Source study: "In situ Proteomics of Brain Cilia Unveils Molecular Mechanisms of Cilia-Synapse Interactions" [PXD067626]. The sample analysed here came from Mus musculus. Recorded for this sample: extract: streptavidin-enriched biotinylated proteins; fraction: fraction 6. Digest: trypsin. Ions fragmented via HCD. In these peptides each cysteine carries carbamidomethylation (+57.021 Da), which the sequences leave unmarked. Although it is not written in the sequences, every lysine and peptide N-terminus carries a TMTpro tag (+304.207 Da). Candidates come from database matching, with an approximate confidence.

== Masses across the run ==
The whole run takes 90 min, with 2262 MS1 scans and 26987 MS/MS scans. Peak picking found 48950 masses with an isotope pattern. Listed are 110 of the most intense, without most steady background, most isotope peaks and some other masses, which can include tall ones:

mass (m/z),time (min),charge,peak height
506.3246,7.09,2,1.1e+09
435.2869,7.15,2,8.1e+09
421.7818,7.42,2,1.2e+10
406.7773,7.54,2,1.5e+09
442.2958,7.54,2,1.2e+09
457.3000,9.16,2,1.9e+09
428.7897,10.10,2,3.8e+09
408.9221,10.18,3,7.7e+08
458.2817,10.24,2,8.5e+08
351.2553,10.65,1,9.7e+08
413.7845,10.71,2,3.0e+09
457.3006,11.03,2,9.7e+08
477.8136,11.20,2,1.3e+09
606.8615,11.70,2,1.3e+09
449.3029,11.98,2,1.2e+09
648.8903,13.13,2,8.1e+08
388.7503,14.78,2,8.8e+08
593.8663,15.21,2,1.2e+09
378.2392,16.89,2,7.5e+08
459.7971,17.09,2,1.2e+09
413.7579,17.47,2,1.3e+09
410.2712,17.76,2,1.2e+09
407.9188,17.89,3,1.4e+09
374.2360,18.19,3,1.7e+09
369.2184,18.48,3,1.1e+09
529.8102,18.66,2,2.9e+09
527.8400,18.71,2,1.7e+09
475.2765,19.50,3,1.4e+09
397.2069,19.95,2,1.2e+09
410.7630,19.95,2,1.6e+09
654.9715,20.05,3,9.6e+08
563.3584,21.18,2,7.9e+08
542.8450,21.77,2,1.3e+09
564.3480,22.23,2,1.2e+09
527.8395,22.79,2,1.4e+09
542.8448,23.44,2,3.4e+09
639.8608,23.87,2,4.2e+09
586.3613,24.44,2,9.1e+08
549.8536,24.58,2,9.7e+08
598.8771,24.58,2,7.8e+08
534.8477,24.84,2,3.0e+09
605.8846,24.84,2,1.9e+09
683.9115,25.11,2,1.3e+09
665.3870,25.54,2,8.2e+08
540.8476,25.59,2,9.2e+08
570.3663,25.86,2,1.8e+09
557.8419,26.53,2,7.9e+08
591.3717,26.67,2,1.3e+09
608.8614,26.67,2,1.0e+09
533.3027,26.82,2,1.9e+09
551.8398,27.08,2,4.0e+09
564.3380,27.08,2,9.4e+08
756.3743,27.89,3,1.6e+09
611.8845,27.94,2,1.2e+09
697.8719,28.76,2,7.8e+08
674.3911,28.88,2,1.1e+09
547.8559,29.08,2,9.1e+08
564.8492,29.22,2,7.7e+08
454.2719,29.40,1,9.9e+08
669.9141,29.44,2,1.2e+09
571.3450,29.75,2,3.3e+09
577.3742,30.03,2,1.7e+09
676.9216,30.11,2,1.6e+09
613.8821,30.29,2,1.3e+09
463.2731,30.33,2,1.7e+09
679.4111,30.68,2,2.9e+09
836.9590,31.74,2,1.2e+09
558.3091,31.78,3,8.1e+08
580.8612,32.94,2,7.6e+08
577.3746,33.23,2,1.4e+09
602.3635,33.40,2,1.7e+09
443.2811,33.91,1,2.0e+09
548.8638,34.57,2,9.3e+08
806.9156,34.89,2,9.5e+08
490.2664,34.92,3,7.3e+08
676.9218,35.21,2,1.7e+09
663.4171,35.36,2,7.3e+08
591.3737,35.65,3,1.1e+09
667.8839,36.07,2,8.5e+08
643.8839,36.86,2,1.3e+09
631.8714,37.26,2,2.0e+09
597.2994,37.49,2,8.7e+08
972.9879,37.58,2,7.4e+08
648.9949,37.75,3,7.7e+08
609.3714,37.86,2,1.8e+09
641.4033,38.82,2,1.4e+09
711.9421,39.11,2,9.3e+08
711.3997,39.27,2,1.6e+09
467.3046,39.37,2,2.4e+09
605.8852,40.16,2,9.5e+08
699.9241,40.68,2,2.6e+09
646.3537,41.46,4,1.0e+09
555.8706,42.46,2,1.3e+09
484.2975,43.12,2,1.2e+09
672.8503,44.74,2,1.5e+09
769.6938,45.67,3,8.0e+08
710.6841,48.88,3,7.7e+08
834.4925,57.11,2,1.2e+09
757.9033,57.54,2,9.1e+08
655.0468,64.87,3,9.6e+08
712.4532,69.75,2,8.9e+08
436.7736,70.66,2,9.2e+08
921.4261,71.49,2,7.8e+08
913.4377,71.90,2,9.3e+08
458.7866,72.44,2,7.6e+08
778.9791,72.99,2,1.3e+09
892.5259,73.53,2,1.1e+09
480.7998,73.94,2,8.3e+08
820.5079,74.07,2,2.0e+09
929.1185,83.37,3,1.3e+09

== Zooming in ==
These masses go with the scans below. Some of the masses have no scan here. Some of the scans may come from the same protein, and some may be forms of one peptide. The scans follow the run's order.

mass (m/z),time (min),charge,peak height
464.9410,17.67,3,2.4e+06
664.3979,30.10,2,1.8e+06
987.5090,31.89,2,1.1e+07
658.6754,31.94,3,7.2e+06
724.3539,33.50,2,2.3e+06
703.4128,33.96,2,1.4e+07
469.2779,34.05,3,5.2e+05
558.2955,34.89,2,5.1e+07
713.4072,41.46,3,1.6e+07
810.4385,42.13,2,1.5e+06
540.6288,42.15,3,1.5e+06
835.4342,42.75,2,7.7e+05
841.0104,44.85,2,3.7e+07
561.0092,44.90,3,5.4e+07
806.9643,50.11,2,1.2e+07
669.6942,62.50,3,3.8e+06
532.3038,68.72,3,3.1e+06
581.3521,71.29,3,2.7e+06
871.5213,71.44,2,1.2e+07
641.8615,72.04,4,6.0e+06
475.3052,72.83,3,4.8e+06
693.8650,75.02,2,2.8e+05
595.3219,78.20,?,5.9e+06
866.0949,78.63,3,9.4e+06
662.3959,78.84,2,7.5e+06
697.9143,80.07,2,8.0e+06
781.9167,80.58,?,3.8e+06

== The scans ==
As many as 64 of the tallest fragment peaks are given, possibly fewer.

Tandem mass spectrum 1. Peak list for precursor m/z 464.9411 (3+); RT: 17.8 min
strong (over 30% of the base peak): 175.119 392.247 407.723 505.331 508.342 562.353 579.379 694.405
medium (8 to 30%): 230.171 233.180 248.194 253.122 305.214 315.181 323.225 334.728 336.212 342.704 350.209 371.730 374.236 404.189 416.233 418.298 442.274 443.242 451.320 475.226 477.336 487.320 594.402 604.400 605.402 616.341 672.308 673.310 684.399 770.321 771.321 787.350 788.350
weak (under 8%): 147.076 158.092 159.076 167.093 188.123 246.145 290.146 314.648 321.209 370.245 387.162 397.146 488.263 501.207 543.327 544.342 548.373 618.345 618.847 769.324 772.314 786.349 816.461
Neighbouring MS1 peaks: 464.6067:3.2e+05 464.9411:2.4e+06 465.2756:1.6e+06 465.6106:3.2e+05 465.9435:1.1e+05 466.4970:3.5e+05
Ions assigned: {"305.214": "whole tag", "350.209": "b4++", "397.146": "int(SGHD)", "407.723": "b5++", "416.233": "y5++", "418.298": "b1", "443.242": "b6++", "451.320": "y1", "477.336": "a2", "487.320": "b2-H2O", "488.263": "y7++", "505.331": "b2", "508.342": "y2", "544.342": "b3-H2O", "562.353": "b3", "579.379": "y3", "694.405": "y4"}
Proposed peptide: ISGHDAGK [99%]

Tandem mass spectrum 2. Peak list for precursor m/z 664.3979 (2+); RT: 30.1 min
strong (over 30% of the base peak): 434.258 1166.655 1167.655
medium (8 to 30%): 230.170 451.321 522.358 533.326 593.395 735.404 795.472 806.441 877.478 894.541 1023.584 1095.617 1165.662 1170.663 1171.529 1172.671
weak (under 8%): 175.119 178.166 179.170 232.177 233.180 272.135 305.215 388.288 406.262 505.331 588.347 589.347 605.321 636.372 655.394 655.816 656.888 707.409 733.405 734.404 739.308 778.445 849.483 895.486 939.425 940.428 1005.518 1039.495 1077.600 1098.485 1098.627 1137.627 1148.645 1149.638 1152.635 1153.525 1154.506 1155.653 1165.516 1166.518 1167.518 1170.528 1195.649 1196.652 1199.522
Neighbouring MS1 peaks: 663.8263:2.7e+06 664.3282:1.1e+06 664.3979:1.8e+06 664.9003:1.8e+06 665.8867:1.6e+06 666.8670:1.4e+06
Ions assigned: {"305.215": "whole tag", "406.262": "a1", "434.258": "b1", "451.321": "y1", "505.331": "a2", "522.358": "y2", "533.326": "b2", "593.395": "y3", "636.372": "a3", "655.394": "parent-H2O++", "707.409": "a4", "735.404": "b4", "778.445": "y5-NH3", "795.472": "y5", "806.441": "b5", "849.483": "a6", "877.478": "b6", "894.541": "y6"}
Proposed peptide: EVMAAAK [95%]

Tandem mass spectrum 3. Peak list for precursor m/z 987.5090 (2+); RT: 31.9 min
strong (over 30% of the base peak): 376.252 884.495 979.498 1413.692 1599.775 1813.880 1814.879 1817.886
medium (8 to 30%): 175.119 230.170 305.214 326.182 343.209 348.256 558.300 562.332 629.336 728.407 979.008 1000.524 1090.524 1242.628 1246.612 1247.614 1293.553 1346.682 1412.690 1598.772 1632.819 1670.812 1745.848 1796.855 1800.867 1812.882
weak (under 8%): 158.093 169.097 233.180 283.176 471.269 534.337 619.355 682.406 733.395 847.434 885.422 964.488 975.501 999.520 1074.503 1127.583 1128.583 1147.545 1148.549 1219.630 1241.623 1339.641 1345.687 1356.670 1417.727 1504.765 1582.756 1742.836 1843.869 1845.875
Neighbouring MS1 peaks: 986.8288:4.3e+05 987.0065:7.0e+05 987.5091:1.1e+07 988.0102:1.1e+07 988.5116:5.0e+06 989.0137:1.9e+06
Ions assigned: {"158.093": "y1-NH3", "169.097": "int(PA)", "175.119": "y1", "305.214": "whole tag", "326.182": "y3-NH3", "343.209": "y3", "348.256": "a1", "376.252": "b1", "471.269": "y4", "534.337": "a2", "558.300": "y5", "562.332": "b2", "619.355": "b3", "629.336": "y6", "728.407": "y7", "733.395": "b4", "847.434": "b5", "884.495": "y9", "975.501": "b6", "999.520": "y10", "1000.524": "y10 iso1", "1090.524": "b7", "1127.583": "y11", "1147.545": "b8", "1241.623": "y12", "1246.612": "b9", "1247.614": "b9 iso1", "1345.687": "b10", "1346.682": "b10 iso1", "1412.690": "y14", "1598.772": "y15"}
Proposed peptide: AWGNNQDGVVASQPAR [99%]

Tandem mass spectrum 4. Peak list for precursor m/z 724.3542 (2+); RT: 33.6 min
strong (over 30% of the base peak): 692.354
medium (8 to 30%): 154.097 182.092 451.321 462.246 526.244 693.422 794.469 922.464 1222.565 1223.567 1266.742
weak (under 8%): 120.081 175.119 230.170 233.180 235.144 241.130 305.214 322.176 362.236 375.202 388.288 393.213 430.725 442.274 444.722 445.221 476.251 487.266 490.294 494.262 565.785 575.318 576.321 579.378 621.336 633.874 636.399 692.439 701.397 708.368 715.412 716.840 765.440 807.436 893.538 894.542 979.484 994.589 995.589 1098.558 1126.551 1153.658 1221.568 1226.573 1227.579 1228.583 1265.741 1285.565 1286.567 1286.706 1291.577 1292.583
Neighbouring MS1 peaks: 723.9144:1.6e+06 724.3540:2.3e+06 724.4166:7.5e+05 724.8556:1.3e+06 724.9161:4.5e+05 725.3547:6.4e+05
Ions assigned: {"120.081": "Imm-F", "175.119": "y1", "305.214": "whole tag", "362.236": "b1", "462.246": "y4-CH4SO", "490.294": "b2", "526.244": "y4", "621.336": "b3", "692.354": "parent-CH4SO++", "708.368": "b4", "807.436": "b5", "922.464": "b6", "979.484": "b7", "1098.558": "a8", "1126.551": "b8"}
Proposed peptide: GQMSVDGFM[Oxidation]R [90%]

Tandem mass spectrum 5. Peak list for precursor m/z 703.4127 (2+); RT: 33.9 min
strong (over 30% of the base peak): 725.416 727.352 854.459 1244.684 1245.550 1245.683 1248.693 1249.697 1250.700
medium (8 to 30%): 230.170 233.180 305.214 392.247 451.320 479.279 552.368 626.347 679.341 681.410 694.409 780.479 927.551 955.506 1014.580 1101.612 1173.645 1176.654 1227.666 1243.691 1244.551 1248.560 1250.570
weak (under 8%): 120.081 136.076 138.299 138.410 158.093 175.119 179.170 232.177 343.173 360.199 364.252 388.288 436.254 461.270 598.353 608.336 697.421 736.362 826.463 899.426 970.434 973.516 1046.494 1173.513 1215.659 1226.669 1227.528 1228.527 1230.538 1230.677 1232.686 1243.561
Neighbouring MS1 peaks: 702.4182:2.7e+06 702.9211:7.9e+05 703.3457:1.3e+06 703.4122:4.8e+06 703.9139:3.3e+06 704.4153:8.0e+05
Ions assigned: {"120.081": "Imm-F", "305.214": "whole tag", "364.252": "a1", "392.247": "b1", "451.320": "y1", "461.270": "b2-H2O", "479.279": "b2", "552.368": "y2", "598.353": "a3", "608.336": "b3-H2O", "626.347": "b3", "681.410": "y3", "694.409": "parent-H2O++", "697.421": "a4", "725.416": "b4", "780.479": "y4", "826.463": "a5", "854.459": "b5", "927.551": "y5", "955.506": "b6", "1014.580": "y6"}
Proposed peptide: SSFVETK [99%]

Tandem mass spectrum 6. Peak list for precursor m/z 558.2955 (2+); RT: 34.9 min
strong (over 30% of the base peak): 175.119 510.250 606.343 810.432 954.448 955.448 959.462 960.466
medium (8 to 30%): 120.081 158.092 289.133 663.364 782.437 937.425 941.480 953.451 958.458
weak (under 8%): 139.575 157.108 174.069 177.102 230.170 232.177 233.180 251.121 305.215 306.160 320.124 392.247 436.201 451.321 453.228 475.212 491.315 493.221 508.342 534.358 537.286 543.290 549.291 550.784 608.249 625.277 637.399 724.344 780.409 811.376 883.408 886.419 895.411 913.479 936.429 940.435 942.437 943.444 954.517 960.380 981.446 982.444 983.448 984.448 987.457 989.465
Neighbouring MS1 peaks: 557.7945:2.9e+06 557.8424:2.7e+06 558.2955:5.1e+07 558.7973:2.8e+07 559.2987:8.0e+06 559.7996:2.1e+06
Ions assigned: {"120.081": "Imm-F", "157.108": "y1-H2O", "158.092": "y1-NH3", "175.119": "y1", "289.133": "y2-NH3", "305.215": "whole tag", "306.160": "y2", "320.124": "int(DGF)", "392.247": "b1", "436.201": "y3-NH3", "453.228": "y3", "491.315": "b2", "493.221": "y4-NH3", "510.250": "y4", "549.291": "parent-H2O++", "606.343": "b3", "608.249": "y5-NH3", "625.277": "y5", "663.364": "b4", "724.344": "y6", "782.437": "a5", "810.432": "b5", "913.479": "a6", "941.480": "b6"}
Proposed peptide: SVDGFMR [99%]

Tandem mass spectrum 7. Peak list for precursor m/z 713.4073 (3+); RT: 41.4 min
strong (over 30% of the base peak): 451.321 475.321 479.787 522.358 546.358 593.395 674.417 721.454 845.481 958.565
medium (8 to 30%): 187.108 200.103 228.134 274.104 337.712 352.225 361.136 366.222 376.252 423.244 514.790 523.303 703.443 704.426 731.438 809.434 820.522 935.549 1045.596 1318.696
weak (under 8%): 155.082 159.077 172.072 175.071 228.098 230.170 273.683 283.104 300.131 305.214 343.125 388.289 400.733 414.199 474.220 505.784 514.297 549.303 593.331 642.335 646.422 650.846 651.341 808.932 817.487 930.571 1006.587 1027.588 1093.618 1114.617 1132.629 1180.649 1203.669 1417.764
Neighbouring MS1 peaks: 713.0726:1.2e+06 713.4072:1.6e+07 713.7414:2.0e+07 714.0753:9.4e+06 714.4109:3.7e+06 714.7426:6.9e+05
Ions assigned: {"159.077": "int(SA)", "172.072": "int(GN)", "175.071": "int(SS)", "200.103": "int(AQ)", "228.134": "int(NL)", "274.104": "int(SAD)", "300.131": "int(QGN)", "305.214": "whole tag", "361.136": "int(SSAD)", "376.252": "b1", "414.199": "int(ADVQ)", "451.321": "y1", "475.321": "b2", "522.358": "y2", "546.358": "b3", "593.395": "y3", "646.422": "a4", "674.417": "b4", "703.443": "y4-H2O", "704.426": "y4-NH3", "721.454": "y4", "731.438": "b5", "817.487": "a6", "820.522": "y5", "845.481": "b6", "930.571": "a7", "935.549": "y6", "958.565": "b7", "1006.587": "y7", "1027.588": "b8-H2O", "1045.596": "b8", "1093.618": "y8", "1114.617": "b9-H2O", "1132.629": "b9", "1180.649": "y9", "1203.669": "b10", "1318.696": "b11", "1417.764": "b12"}
Proposed peptide: AVAQGNLSSADVQAAK [99%]

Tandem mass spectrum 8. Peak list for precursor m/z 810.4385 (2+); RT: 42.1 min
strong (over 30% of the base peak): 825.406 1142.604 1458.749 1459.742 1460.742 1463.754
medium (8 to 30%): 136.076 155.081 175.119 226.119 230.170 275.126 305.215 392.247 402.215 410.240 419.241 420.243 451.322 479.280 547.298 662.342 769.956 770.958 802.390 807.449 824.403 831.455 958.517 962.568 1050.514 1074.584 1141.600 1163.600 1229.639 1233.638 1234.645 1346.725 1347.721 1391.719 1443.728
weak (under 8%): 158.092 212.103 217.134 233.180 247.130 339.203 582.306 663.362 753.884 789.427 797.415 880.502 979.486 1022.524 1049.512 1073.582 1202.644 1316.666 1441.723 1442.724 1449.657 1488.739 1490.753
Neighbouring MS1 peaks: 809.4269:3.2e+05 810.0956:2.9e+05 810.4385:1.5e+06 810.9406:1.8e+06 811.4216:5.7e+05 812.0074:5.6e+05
Ions assigned: {"158.092": "y1-NH3", "175.119": "y1", "305.215": "whole tag", "392.247": "b1", "402.215": "y3-NH3", "419.241": "y3", "479.280": "b2", "547.298": "y4", "663.362": "b4", "789.427": "y6", "831.455": "b6", "1073.582": "b8", "1141.600": "y10"}
Proposed peptide: SSPSPALEQPFR [90%]

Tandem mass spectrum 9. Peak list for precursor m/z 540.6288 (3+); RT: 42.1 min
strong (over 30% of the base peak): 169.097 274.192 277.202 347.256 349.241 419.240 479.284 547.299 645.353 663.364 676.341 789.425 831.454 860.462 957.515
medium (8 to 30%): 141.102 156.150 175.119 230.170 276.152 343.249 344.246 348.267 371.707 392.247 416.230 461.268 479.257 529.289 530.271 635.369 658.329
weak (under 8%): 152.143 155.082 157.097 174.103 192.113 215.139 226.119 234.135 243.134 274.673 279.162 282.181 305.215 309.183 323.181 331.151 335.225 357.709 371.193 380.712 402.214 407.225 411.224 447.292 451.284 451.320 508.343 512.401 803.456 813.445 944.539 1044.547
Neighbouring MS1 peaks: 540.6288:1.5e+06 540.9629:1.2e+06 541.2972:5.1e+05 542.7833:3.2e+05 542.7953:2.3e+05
The same neutral mass as scan 8, at another charge and at about the same time. The peaks in common include that scan's b1, b2, b4, b6, y1, y3, y4 and y6.
Ions assigned: {"141.102": "int(PA-CO)", "169.097": "int(PA)", "175.119": "y1", "215.139": "int(LE-CO)", "226.119": "int(QP)", "243.134": "int(LE)", "282.181": "int(PAL)", "305.215": "whole tag", "371.193": "int(LEQ)", "392.247": "b1", "402.214": "y3-NH3", "411.224": "int(PALE)", "419.240": "y3", "451.284": "a2", "461.268": "b2-H2O", "479.257": "y8++", "479.284": "b2", "529.289": "y4-H2O", "530.271": "y4-NH3", "547.299": "y4", "635.369": "a4", "645.353": "b4-H2O", "658.329": "y5-H2O", "663.364": "b4", "676.341": "y5", "789.425": "y6", "803.456": "a6", "813.445": "b6-H2O", "831.454": "b6", "860.462": "y7", "944.539": "b7", "957.515": "y8", "1044.547": "y9"}
Proposed peptide: SSPSPALEQPFR [99%]

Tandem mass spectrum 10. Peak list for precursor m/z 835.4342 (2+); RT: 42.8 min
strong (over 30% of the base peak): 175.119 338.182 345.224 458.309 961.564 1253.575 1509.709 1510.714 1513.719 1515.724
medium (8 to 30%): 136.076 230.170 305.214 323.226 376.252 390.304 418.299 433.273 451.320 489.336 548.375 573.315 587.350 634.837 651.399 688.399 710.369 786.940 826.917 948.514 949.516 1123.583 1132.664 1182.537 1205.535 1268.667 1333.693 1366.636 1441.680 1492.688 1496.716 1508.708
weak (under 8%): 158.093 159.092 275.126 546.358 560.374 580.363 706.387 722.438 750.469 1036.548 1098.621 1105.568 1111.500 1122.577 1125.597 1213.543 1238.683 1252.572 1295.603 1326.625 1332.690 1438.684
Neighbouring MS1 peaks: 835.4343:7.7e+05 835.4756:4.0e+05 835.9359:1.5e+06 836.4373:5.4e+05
Ions assigned: {"136.076": "Imm-Y", "158.093": "y1-NH3", "159.092": "Imm-W", "175.119": "y1", "305.214": "whole tag", "338.182": "y2", "390.304": "a1", "418.299": "b1", "489.336": "b2", "560.374": "b3", "826.917": "parent-NH3++", "1252.572": "y10", "1332.690": "b9"}
Proposed peptide: LAATQQNWDYR [98%]

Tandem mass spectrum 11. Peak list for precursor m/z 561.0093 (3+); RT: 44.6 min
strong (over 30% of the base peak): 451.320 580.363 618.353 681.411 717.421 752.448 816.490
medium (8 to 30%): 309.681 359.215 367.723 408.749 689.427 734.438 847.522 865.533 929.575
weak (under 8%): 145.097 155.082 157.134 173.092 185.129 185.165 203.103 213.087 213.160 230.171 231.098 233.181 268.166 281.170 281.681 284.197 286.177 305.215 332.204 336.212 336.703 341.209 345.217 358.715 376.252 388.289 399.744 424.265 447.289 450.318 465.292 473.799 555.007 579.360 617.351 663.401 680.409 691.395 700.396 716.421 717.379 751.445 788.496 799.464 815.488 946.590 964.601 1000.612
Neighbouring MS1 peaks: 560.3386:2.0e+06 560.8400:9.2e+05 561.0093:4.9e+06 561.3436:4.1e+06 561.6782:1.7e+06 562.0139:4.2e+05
Ions assigned: {"145.097": "int(AT-CO)", "155.082": "int(AT-H2O)", "157.134": "int(LA-CO)", "173.092": "int(AT)", "185.129": "int(LA)", "185.165": "int(VL-CO)", "203.103": "int(TE-CO)", "213.087": "int(TE-H2O)", "213.160": "int(VL)", "231.098": "int(TE)", "268.166": "int(LAT-H2O)", "281.681": "y2-H2O++", "284.197": "int(VLA)", "286.177": "int(LAT)", "305.215": "whole tag", "332.204": "y3-H2O++", "341.209": "y3++", "367.723": "y4-H2O++", "376.252": "b1", "424.265": "y5-H2O++", "447.289": "b2", "451.320": "y1", "473.799": "y6-H2O++", "555.007": "parent-H2O+++", "580.363": "y2", "618.353": "b4", "663.401": "y3-H2O", "681.411": "y3", "689.427": "a5", "700.396": "b5-NH3", "717.421": "b5", "734.438": "y4-H2O", "752.448": "y4", "788.496": "a6", "799.464": "b6-NH3", "816.490": "b6", "847.522": "y5-H2O", "865.533": "y5", "929.575": "b7", "946.590": "y6-H2O", "964.601": "y6", "1000.612": "b8"}
Proposed peptide: AANGVVLATEK [99%]

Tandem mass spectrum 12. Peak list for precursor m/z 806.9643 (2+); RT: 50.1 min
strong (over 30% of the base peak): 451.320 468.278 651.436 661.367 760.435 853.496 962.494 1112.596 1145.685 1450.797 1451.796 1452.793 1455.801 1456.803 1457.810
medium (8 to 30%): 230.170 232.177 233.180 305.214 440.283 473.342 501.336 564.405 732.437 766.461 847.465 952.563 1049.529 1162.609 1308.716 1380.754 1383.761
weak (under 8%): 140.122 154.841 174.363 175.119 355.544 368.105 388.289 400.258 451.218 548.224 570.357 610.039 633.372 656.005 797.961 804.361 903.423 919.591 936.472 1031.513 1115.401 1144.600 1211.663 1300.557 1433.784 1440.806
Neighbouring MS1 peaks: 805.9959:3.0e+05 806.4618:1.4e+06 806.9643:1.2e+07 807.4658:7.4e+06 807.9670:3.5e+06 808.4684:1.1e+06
Ions assigned: {"305.214": "whole tag", "451.320": "y1", "473.342": "a2", "501.336": "b2", "564.405": "y2", "633.372": "a3", "651.436": "y3", "661.367": "b3", "732.437": "a4", "760.435": "b4", "766.461": "y4", "797.961": "parent-H2O++", "847.465": "b5", "853.496": "y5", "952.563": "y6", "962.494": "b6", "1031.513": "b7-H2O", "1049.529": "b7", "1112.596": "y7", "1144.600": "b8-H2O", "1162.609": "b8", "1211.663": "y8"}
Proposed peptide: PVCVSDSLK [99%]

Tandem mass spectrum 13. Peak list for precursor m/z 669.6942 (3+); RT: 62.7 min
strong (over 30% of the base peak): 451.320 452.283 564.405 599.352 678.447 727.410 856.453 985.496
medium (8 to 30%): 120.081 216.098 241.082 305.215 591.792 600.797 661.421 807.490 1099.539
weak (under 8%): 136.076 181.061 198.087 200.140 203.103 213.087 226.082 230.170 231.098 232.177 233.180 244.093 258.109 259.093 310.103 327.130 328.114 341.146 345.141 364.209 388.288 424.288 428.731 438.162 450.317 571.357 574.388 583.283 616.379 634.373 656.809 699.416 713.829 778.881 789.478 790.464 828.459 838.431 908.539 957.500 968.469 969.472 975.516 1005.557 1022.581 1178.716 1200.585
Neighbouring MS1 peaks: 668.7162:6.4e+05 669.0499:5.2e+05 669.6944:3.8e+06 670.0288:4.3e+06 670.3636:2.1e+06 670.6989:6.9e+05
Ions assigned: {"120.081": "Imm-F", "198.087": "int(NT-H2O)", "203.103": "int(TE-CO)", "213.087": "int(TE-H2O)", "216.098": "int(NT)", "226.082": "int(EN-H2O)", "231.098": "int(TE)", "241.082": "int(EE-H2O)", "244.093": "int(EN)", "258.109": "int(QE)", "259.093": "int(EE)", "305.215": "whole tag", "327.130": "int(ENT-H2O)", "345.141": "int(ENT)", "424.288": "a1", "451.320": "y1", "452.283": "b1", "564.405": "y2", "571.357": "a2", "599.352": "b2", "661.421": "y3-NH3", "678.447": "y3", "699.416": "a3", "727.410": "b3", "789.478": "y4-H2O", "790.464": "y4-NH3", "807.490": "y4", "828.459": "a4", "856.453": "b4", "908.539": "y5", "957.500": "a5", "968.469": "b5-NH3", "985.496": "b5", "1005.557": "y6-NH3", "1022.581": "y6", "1099.539": "b6", "1200.585": "b7"}
Proposed peptide: FFQEENTENLK [99%]

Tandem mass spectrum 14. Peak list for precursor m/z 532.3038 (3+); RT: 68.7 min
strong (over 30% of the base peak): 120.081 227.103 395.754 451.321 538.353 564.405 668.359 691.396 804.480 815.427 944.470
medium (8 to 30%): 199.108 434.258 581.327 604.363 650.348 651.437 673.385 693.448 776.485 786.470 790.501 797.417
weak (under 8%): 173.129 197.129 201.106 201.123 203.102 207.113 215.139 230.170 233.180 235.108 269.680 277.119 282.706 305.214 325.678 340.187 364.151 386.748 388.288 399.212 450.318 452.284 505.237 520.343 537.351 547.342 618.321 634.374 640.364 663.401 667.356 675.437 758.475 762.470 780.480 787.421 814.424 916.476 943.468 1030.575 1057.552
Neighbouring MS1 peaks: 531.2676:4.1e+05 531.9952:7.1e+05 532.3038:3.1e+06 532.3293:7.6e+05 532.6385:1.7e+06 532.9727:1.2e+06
Ions assigned: {"120.081": "Imm-F", "173.129": "int(IS-CO)", "201.123": "int(IS)", "207.113": "int(SF-CO)", "235.108": "int(SF)", "269.680": "y2++", "277.119": "int(FE)", "305.214": "whole tag", "364.151": "int(ESF)", "451.321": "y1", "452.284": "b1", "520.343": "y2-H2O", "538.353": "y2", "581.327": "b2", "640.364": "a3", "650.348": "b3-H2O", "651.437": "y3", "668.359": "b3", "762.470": "y4-H2O", "780.480": "y4", "797.417": "b4-H2O", "815.427": "b4", "916.476": "a5", "944.470": "b5", "1057.552": "b6"}
Proposed peptide: FESFEISK [99%]

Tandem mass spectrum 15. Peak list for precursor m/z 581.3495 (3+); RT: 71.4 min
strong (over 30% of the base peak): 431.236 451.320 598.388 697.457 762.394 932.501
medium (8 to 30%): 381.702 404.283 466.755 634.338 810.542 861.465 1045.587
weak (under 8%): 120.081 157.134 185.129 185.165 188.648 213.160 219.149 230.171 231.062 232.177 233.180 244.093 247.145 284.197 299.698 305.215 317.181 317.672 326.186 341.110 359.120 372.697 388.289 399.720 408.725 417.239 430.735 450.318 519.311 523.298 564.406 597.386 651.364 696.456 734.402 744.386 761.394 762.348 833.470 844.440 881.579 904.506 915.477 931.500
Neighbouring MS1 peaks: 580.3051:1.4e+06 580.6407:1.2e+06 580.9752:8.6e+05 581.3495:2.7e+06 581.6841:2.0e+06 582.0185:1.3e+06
Ions assigned: {"120.081": "Imm-F", "157.134": "int(AI-CO)", "185.129": "int(AI)", "185.165": "int(IV-CO)", "213.160": "int(IV)", "219.149": "int(VF-CO)", "231.062": "int(DD)", "244.093": "int(DQ)", "247.145": "int(VF)", "284.197": "int(VAI)", "299.698": "y2++", "305.215": "whole tag", "359.120": "int(DDQ)", "404.283": "b1", "451.320": "y1", "519.311": "b2", "598.388": "y2", "634.338": "b3", "697.457": "y3", "734.402": "a4", "744.386": "b4-H2O", "762.394": "b4", "810.542": "y4", "833.470": "a5", "844.440": "b5-NH3", "861.465": "b5", "881.579": "y5", "904.506": "a6", "915.477": "b6-NH3", "932.501": "b6", "1045.587": "b7"}
Proposed peptide: VDDQVAIVFK [99%]

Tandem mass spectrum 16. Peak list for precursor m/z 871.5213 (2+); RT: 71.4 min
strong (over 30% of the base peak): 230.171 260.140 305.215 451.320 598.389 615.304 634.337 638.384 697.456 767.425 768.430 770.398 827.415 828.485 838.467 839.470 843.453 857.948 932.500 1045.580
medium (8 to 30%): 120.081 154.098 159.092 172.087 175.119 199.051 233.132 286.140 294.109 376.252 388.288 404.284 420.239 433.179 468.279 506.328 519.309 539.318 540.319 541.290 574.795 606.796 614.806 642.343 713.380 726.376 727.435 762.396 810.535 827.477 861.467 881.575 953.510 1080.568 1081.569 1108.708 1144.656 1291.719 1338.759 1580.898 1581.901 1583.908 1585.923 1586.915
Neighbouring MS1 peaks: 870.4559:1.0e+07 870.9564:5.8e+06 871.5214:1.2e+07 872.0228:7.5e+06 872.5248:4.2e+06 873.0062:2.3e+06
Same neutral mass as scan 15, at another charge and at about the same time. The peaks in common include that scan's b5, b6, b7, y1, y2, y3, y4 and y5.
Ions assigned: {"120.081": "Imm-F", "305.215": "whole tag", "404.284": "b1", "451.320": "y1", "519.309": "b2", "598.389": "y2", "634.337": "b3", "697.456": "y3", "762.396": "b4", "810.535": "y4", "843.453": "b5-H2O", "861.467": "b5", "881.575": "y5", "932.500": "b6", "1045.580": "b7", "1108.708": "y7", "1144.656": "b8", "1291.719": "b9", "1338.759": "y9"}
Proposed peptide: VDDQVAIVFK [99%]

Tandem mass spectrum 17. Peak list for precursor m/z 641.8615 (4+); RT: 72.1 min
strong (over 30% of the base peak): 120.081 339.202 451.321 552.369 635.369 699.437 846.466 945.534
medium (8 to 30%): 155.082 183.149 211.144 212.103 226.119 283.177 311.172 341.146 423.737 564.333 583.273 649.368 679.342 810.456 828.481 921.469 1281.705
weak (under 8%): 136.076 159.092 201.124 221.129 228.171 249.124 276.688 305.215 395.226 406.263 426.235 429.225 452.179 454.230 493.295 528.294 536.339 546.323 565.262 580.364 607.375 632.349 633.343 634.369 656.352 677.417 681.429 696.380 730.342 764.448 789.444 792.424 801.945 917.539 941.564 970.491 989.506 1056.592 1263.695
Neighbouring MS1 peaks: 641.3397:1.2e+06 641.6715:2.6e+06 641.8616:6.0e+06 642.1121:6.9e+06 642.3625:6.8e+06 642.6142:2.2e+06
Ions assigned: {"120.081": "Imm-F", "155.082": "int(PG)", "183.149": "int(PL-CO)", "211.144": "int(PL)", "212.103": "int(PGG)", "221.129": "int(FT-CO)", "226.119": "int(QP)", "249.124": "int(FT)", "276.688": "y2++", "305.215": "whole tag", "311.172": "int(PGGV)", "339.202": "int(PLQ)", "341.146": "int(PQD)", "406.263": "b1", "451.321": "y1", "454.230": "int(PQDL)", "493.295": "b2", "536.339": "a3", "546.323": "b3-H2O", "552.369": "y2", "564.333": "b3", "583.273": "int(PQDLE)", "607.375": "a4", "632.349": "y8-H2O++", "635.369": "b4", "679.342": "int(PLQPQD)", "681.429": "y3-H2O", "696.380": "y9-H2O++", "699.437": "y3", "730.342": "int(PQDLEF)", "789.444": "b6", "801.945": "y11-NH3++", "810.456": "y11++", "828.481": "y4", "846.466": "b7", "917.539": "a8", "941.564": "y5", "945.534": "b8", "1056.592": "y6", "1263.695": "y8-H2O", "1281.705": "y8"}
Proposed peptide: TSAAPGGVPLQPQDLEFTK [99%]

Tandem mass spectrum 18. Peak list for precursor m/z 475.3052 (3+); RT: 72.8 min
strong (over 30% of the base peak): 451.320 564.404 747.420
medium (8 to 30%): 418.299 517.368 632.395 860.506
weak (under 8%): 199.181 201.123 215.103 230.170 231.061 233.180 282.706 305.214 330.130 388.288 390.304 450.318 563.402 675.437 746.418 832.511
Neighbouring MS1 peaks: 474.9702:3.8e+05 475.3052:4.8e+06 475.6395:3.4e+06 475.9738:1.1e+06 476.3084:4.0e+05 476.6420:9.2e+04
Ions assigned: {"215.103": "int(VD)", "231.061": "int(DD)", "282.706": "y2++", "305.214": "whole tag", "330.130": "int(VDD)", "390.304": "a1", "418.299": "b1", "451.320": "y1", "517.368": "b2", "564.404": "y2", "632.395": "b3", "747.420": "b4", "832.511": "a5", "860.506": "b5"}
Proposed peptide: LVDDILK [99%]

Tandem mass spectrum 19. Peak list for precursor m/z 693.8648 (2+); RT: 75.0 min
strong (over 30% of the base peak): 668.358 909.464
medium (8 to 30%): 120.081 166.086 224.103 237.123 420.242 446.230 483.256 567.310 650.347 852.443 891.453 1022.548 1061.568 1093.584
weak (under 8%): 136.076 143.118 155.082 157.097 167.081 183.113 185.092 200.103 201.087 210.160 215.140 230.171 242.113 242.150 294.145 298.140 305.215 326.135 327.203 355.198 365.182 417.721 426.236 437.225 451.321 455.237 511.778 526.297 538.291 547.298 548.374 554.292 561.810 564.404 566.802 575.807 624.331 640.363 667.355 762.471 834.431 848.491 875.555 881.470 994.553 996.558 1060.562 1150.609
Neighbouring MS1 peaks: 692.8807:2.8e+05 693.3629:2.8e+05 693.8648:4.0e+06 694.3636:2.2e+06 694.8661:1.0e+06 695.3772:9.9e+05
Ions assigned: {"120.081": "Imm-F", "157.097": "int(PS-CO)", "166.086": "y1", "167.081": "int(PS-H2O)", "185.092": "int(PS)", "200.103": "int(AGA)", "224.103": "int(PSG-H2O)", "237.123": "y2", "242.113": "int(PSG)", "242.150": "int(GIA)", "294.145": "y3", "305.215": "whole tag", "355.198": "int(PSGI)", "365.182": "y4", "420.242": "b1", "426.236": "int(PSGIA)", "483.256": "int(PSGIAG)", "567.310": "b2", "640.363": "a3", "650.347": "b3-H2O", "668.358": "b3", "834.431": "b5-H2O", "852.443": "b5", "881.470": "a6", "891.453": "b6-H2O", "909.464": "b6", "994.553": "a7", "1022.548": "b7", "1093.584": "b8", "1150.609": "b9"}
Proposed peptide: DFTPSGIAGAF [99%]

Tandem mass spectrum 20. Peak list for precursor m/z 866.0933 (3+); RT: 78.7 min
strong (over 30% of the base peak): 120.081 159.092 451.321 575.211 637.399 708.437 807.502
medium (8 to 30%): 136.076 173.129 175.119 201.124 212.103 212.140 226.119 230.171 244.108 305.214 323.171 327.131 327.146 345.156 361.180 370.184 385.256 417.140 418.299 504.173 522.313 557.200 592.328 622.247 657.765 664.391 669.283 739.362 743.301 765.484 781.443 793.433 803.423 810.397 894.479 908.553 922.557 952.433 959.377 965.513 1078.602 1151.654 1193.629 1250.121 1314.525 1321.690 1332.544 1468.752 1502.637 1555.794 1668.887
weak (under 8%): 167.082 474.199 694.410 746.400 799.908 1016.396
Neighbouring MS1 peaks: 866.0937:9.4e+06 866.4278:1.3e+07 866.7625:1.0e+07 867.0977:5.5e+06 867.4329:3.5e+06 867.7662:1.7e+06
Ions assigned: none made
Proposed peptide: no peptide assigned

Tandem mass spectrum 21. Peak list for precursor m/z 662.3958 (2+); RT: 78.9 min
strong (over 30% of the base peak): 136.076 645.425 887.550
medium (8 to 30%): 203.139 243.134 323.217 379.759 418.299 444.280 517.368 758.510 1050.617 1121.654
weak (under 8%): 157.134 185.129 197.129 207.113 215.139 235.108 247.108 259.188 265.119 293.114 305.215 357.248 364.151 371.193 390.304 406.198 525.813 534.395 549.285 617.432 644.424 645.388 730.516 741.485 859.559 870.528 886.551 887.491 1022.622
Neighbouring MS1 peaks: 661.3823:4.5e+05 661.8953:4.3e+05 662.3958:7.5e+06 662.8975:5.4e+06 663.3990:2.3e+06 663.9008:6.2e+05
Ions assigned: {"136.076": "Imm-Y", "185.129": "y2-H2O", "203.139": "y2", "207.113": "int(YA-CO)", "215.139": "int(IE-CO)", "235.108": "int(YA)", "243.134": "int(IE)", "265.119": "int(EY-CO)", "293.114": "int(EY)", "305.215": "whole tag", "364.151": "int(EYA)", "371.193": "int(QIE)", "390.304": "a1", "406.198": "int(IEY)", "418.299": "b1", "517.368": "b2", "617.432": "a3", "645.425": "b3", "730.516": "a4", "741.485": "b4-NH3", "758.510": "b4", "859.559": "a5", "870.528": "b5-NH3", "887.550": "b5", "1022.622": "a6", "1050.617": "b6", "1121.654": "b7"}
Proposed peptide: LVQIEYALA [99%]

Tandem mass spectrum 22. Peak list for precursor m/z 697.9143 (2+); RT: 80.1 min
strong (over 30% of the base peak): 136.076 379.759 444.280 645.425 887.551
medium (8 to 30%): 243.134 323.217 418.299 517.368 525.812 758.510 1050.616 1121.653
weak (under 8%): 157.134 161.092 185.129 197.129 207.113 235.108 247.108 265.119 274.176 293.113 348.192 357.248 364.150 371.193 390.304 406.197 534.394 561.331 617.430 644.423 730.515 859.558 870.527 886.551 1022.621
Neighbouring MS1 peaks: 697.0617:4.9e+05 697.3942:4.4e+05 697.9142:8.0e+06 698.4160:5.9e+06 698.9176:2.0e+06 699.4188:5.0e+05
Compared with scan 21, the neutral mass is about 71.04 Da heavier. The peaks in common include scan 21's b1, b2, b3, b4, b5, b6 and b7. Shifted by that mass: scan 21's y2 to 274.176 (y3 here).
Ions assigned: {"136.076": "Imm-Y", "157.134": "int(AL-CO)", "161.092": "y2", "185.129": "int(AL)", "207.113": "int(YA-CO)", "235.108": "int(YA)", "243.134": "int(IE)", "265.119": "int(EY-CO)", "274.176": "y3", "293.113": "int(EY)", "348.192": "int(YAL)", "364.150": "int(EYA)", "371.193": "int(QIE)", "390.304": "a1", "406.197": "int(IEY)", "418.299": "b1", "517.368": "b2", "617.430": "a3", "645.425": "b3", "730.515": "a4", "758.510": "b4", "859.558": "a5", "870.527": "b5-NH3", "887.551": "b5", "1022.621": "a6", "1050.616": "b6", "1121.653": "b7"}
Proposed peptide: LVQIEYALAA [99%]

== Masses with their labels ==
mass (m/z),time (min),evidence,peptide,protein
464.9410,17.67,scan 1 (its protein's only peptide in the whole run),ISGHDAGK,Rps6ka5 (rests on one peptide)
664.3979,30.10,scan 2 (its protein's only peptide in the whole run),EVMAAAK,Oxnad1 (rests on one peptide)
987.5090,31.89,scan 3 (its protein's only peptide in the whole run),AWGNNQDGVVASQPAR,Snap25 (rests on one peptide)
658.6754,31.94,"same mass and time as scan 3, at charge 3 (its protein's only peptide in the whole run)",AWGNNQDGVVASQPAR,Snap25 (rests on one peptide)
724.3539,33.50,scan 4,GQMSVDGFM[Oxidation]R,Plcb1
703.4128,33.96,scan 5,SSFVETK,Plcb1 (or a close relative)
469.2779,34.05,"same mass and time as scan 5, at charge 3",SSFVETK,Plcb1 (or a close relative)
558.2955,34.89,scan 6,SVDGFMR,Plcb1
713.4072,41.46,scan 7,AVAQGNLSSADVQAAK,Uqcrc2
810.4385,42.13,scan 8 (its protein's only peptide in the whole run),SSPSPALEQPFR,Synrg (rests on one peptide)
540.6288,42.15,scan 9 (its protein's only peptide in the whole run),SSPSPALEQPFR,Synrg (rests on one peptide)
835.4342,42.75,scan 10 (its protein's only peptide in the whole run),LAATQQNWDYR,Dcaf11 (rests on one peptide)
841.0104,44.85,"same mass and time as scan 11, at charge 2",AANGVVLATEK,Psma2
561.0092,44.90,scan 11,AANGVVLATEK,Psma2
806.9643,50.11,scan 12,PVCVSDSLK,Plcb1
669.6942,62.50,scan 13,FFQEENTENLK,Psmd12
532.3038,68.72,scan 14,FESFEISK,Plcb1
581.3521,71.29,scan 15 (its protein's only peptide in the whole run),VDDQVAIVFK,Ptpa (rests on one peptide)
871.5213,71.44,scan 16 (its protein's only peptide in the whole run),VDDQVAIVFK,Ptpa (rests on one peptide)
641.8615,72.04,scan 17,TSAAPGGVPLQPQDLEFTK,Uqcrc2
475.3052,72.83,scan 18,LVDDILK,Rab12
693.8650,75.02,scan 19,DFTPSGIAGAF,Atp5mf
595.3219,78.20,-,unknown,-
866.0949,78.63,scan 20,unknown,-
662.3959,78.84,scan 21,LVQIEYALA,Psma2
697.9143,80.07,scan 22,LVQIEYALAA,Psma2
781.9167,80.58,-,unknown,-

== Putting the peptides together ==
- Scans 4, 5, 6, 12 and 14: 5 peptides of 1-phosphatidylinositol 4,5-bisphosphate phosphodiesterase beta-1 (Plcb1, Q9Z1B3). These scans cover residues 15-23, 288-297, 552-559 and 568-574 of its 1216 residues. 1 of the peptides could also come from a close relative.
- Scans 7 and 17: 2 peptides of Cytochrome b-c1 complex subunit 2, mitochondrial (Uqcrc2, Q9DB77). These scans cover residues 24-42 and 360-375 of its 453 residues.
- Scans 11, 21 and 22: 3 peptides of Proteasome subunit alpha type-2 (Psma2, P49722). These scans cover residues 19-28 and 40-50 of its 234 residues.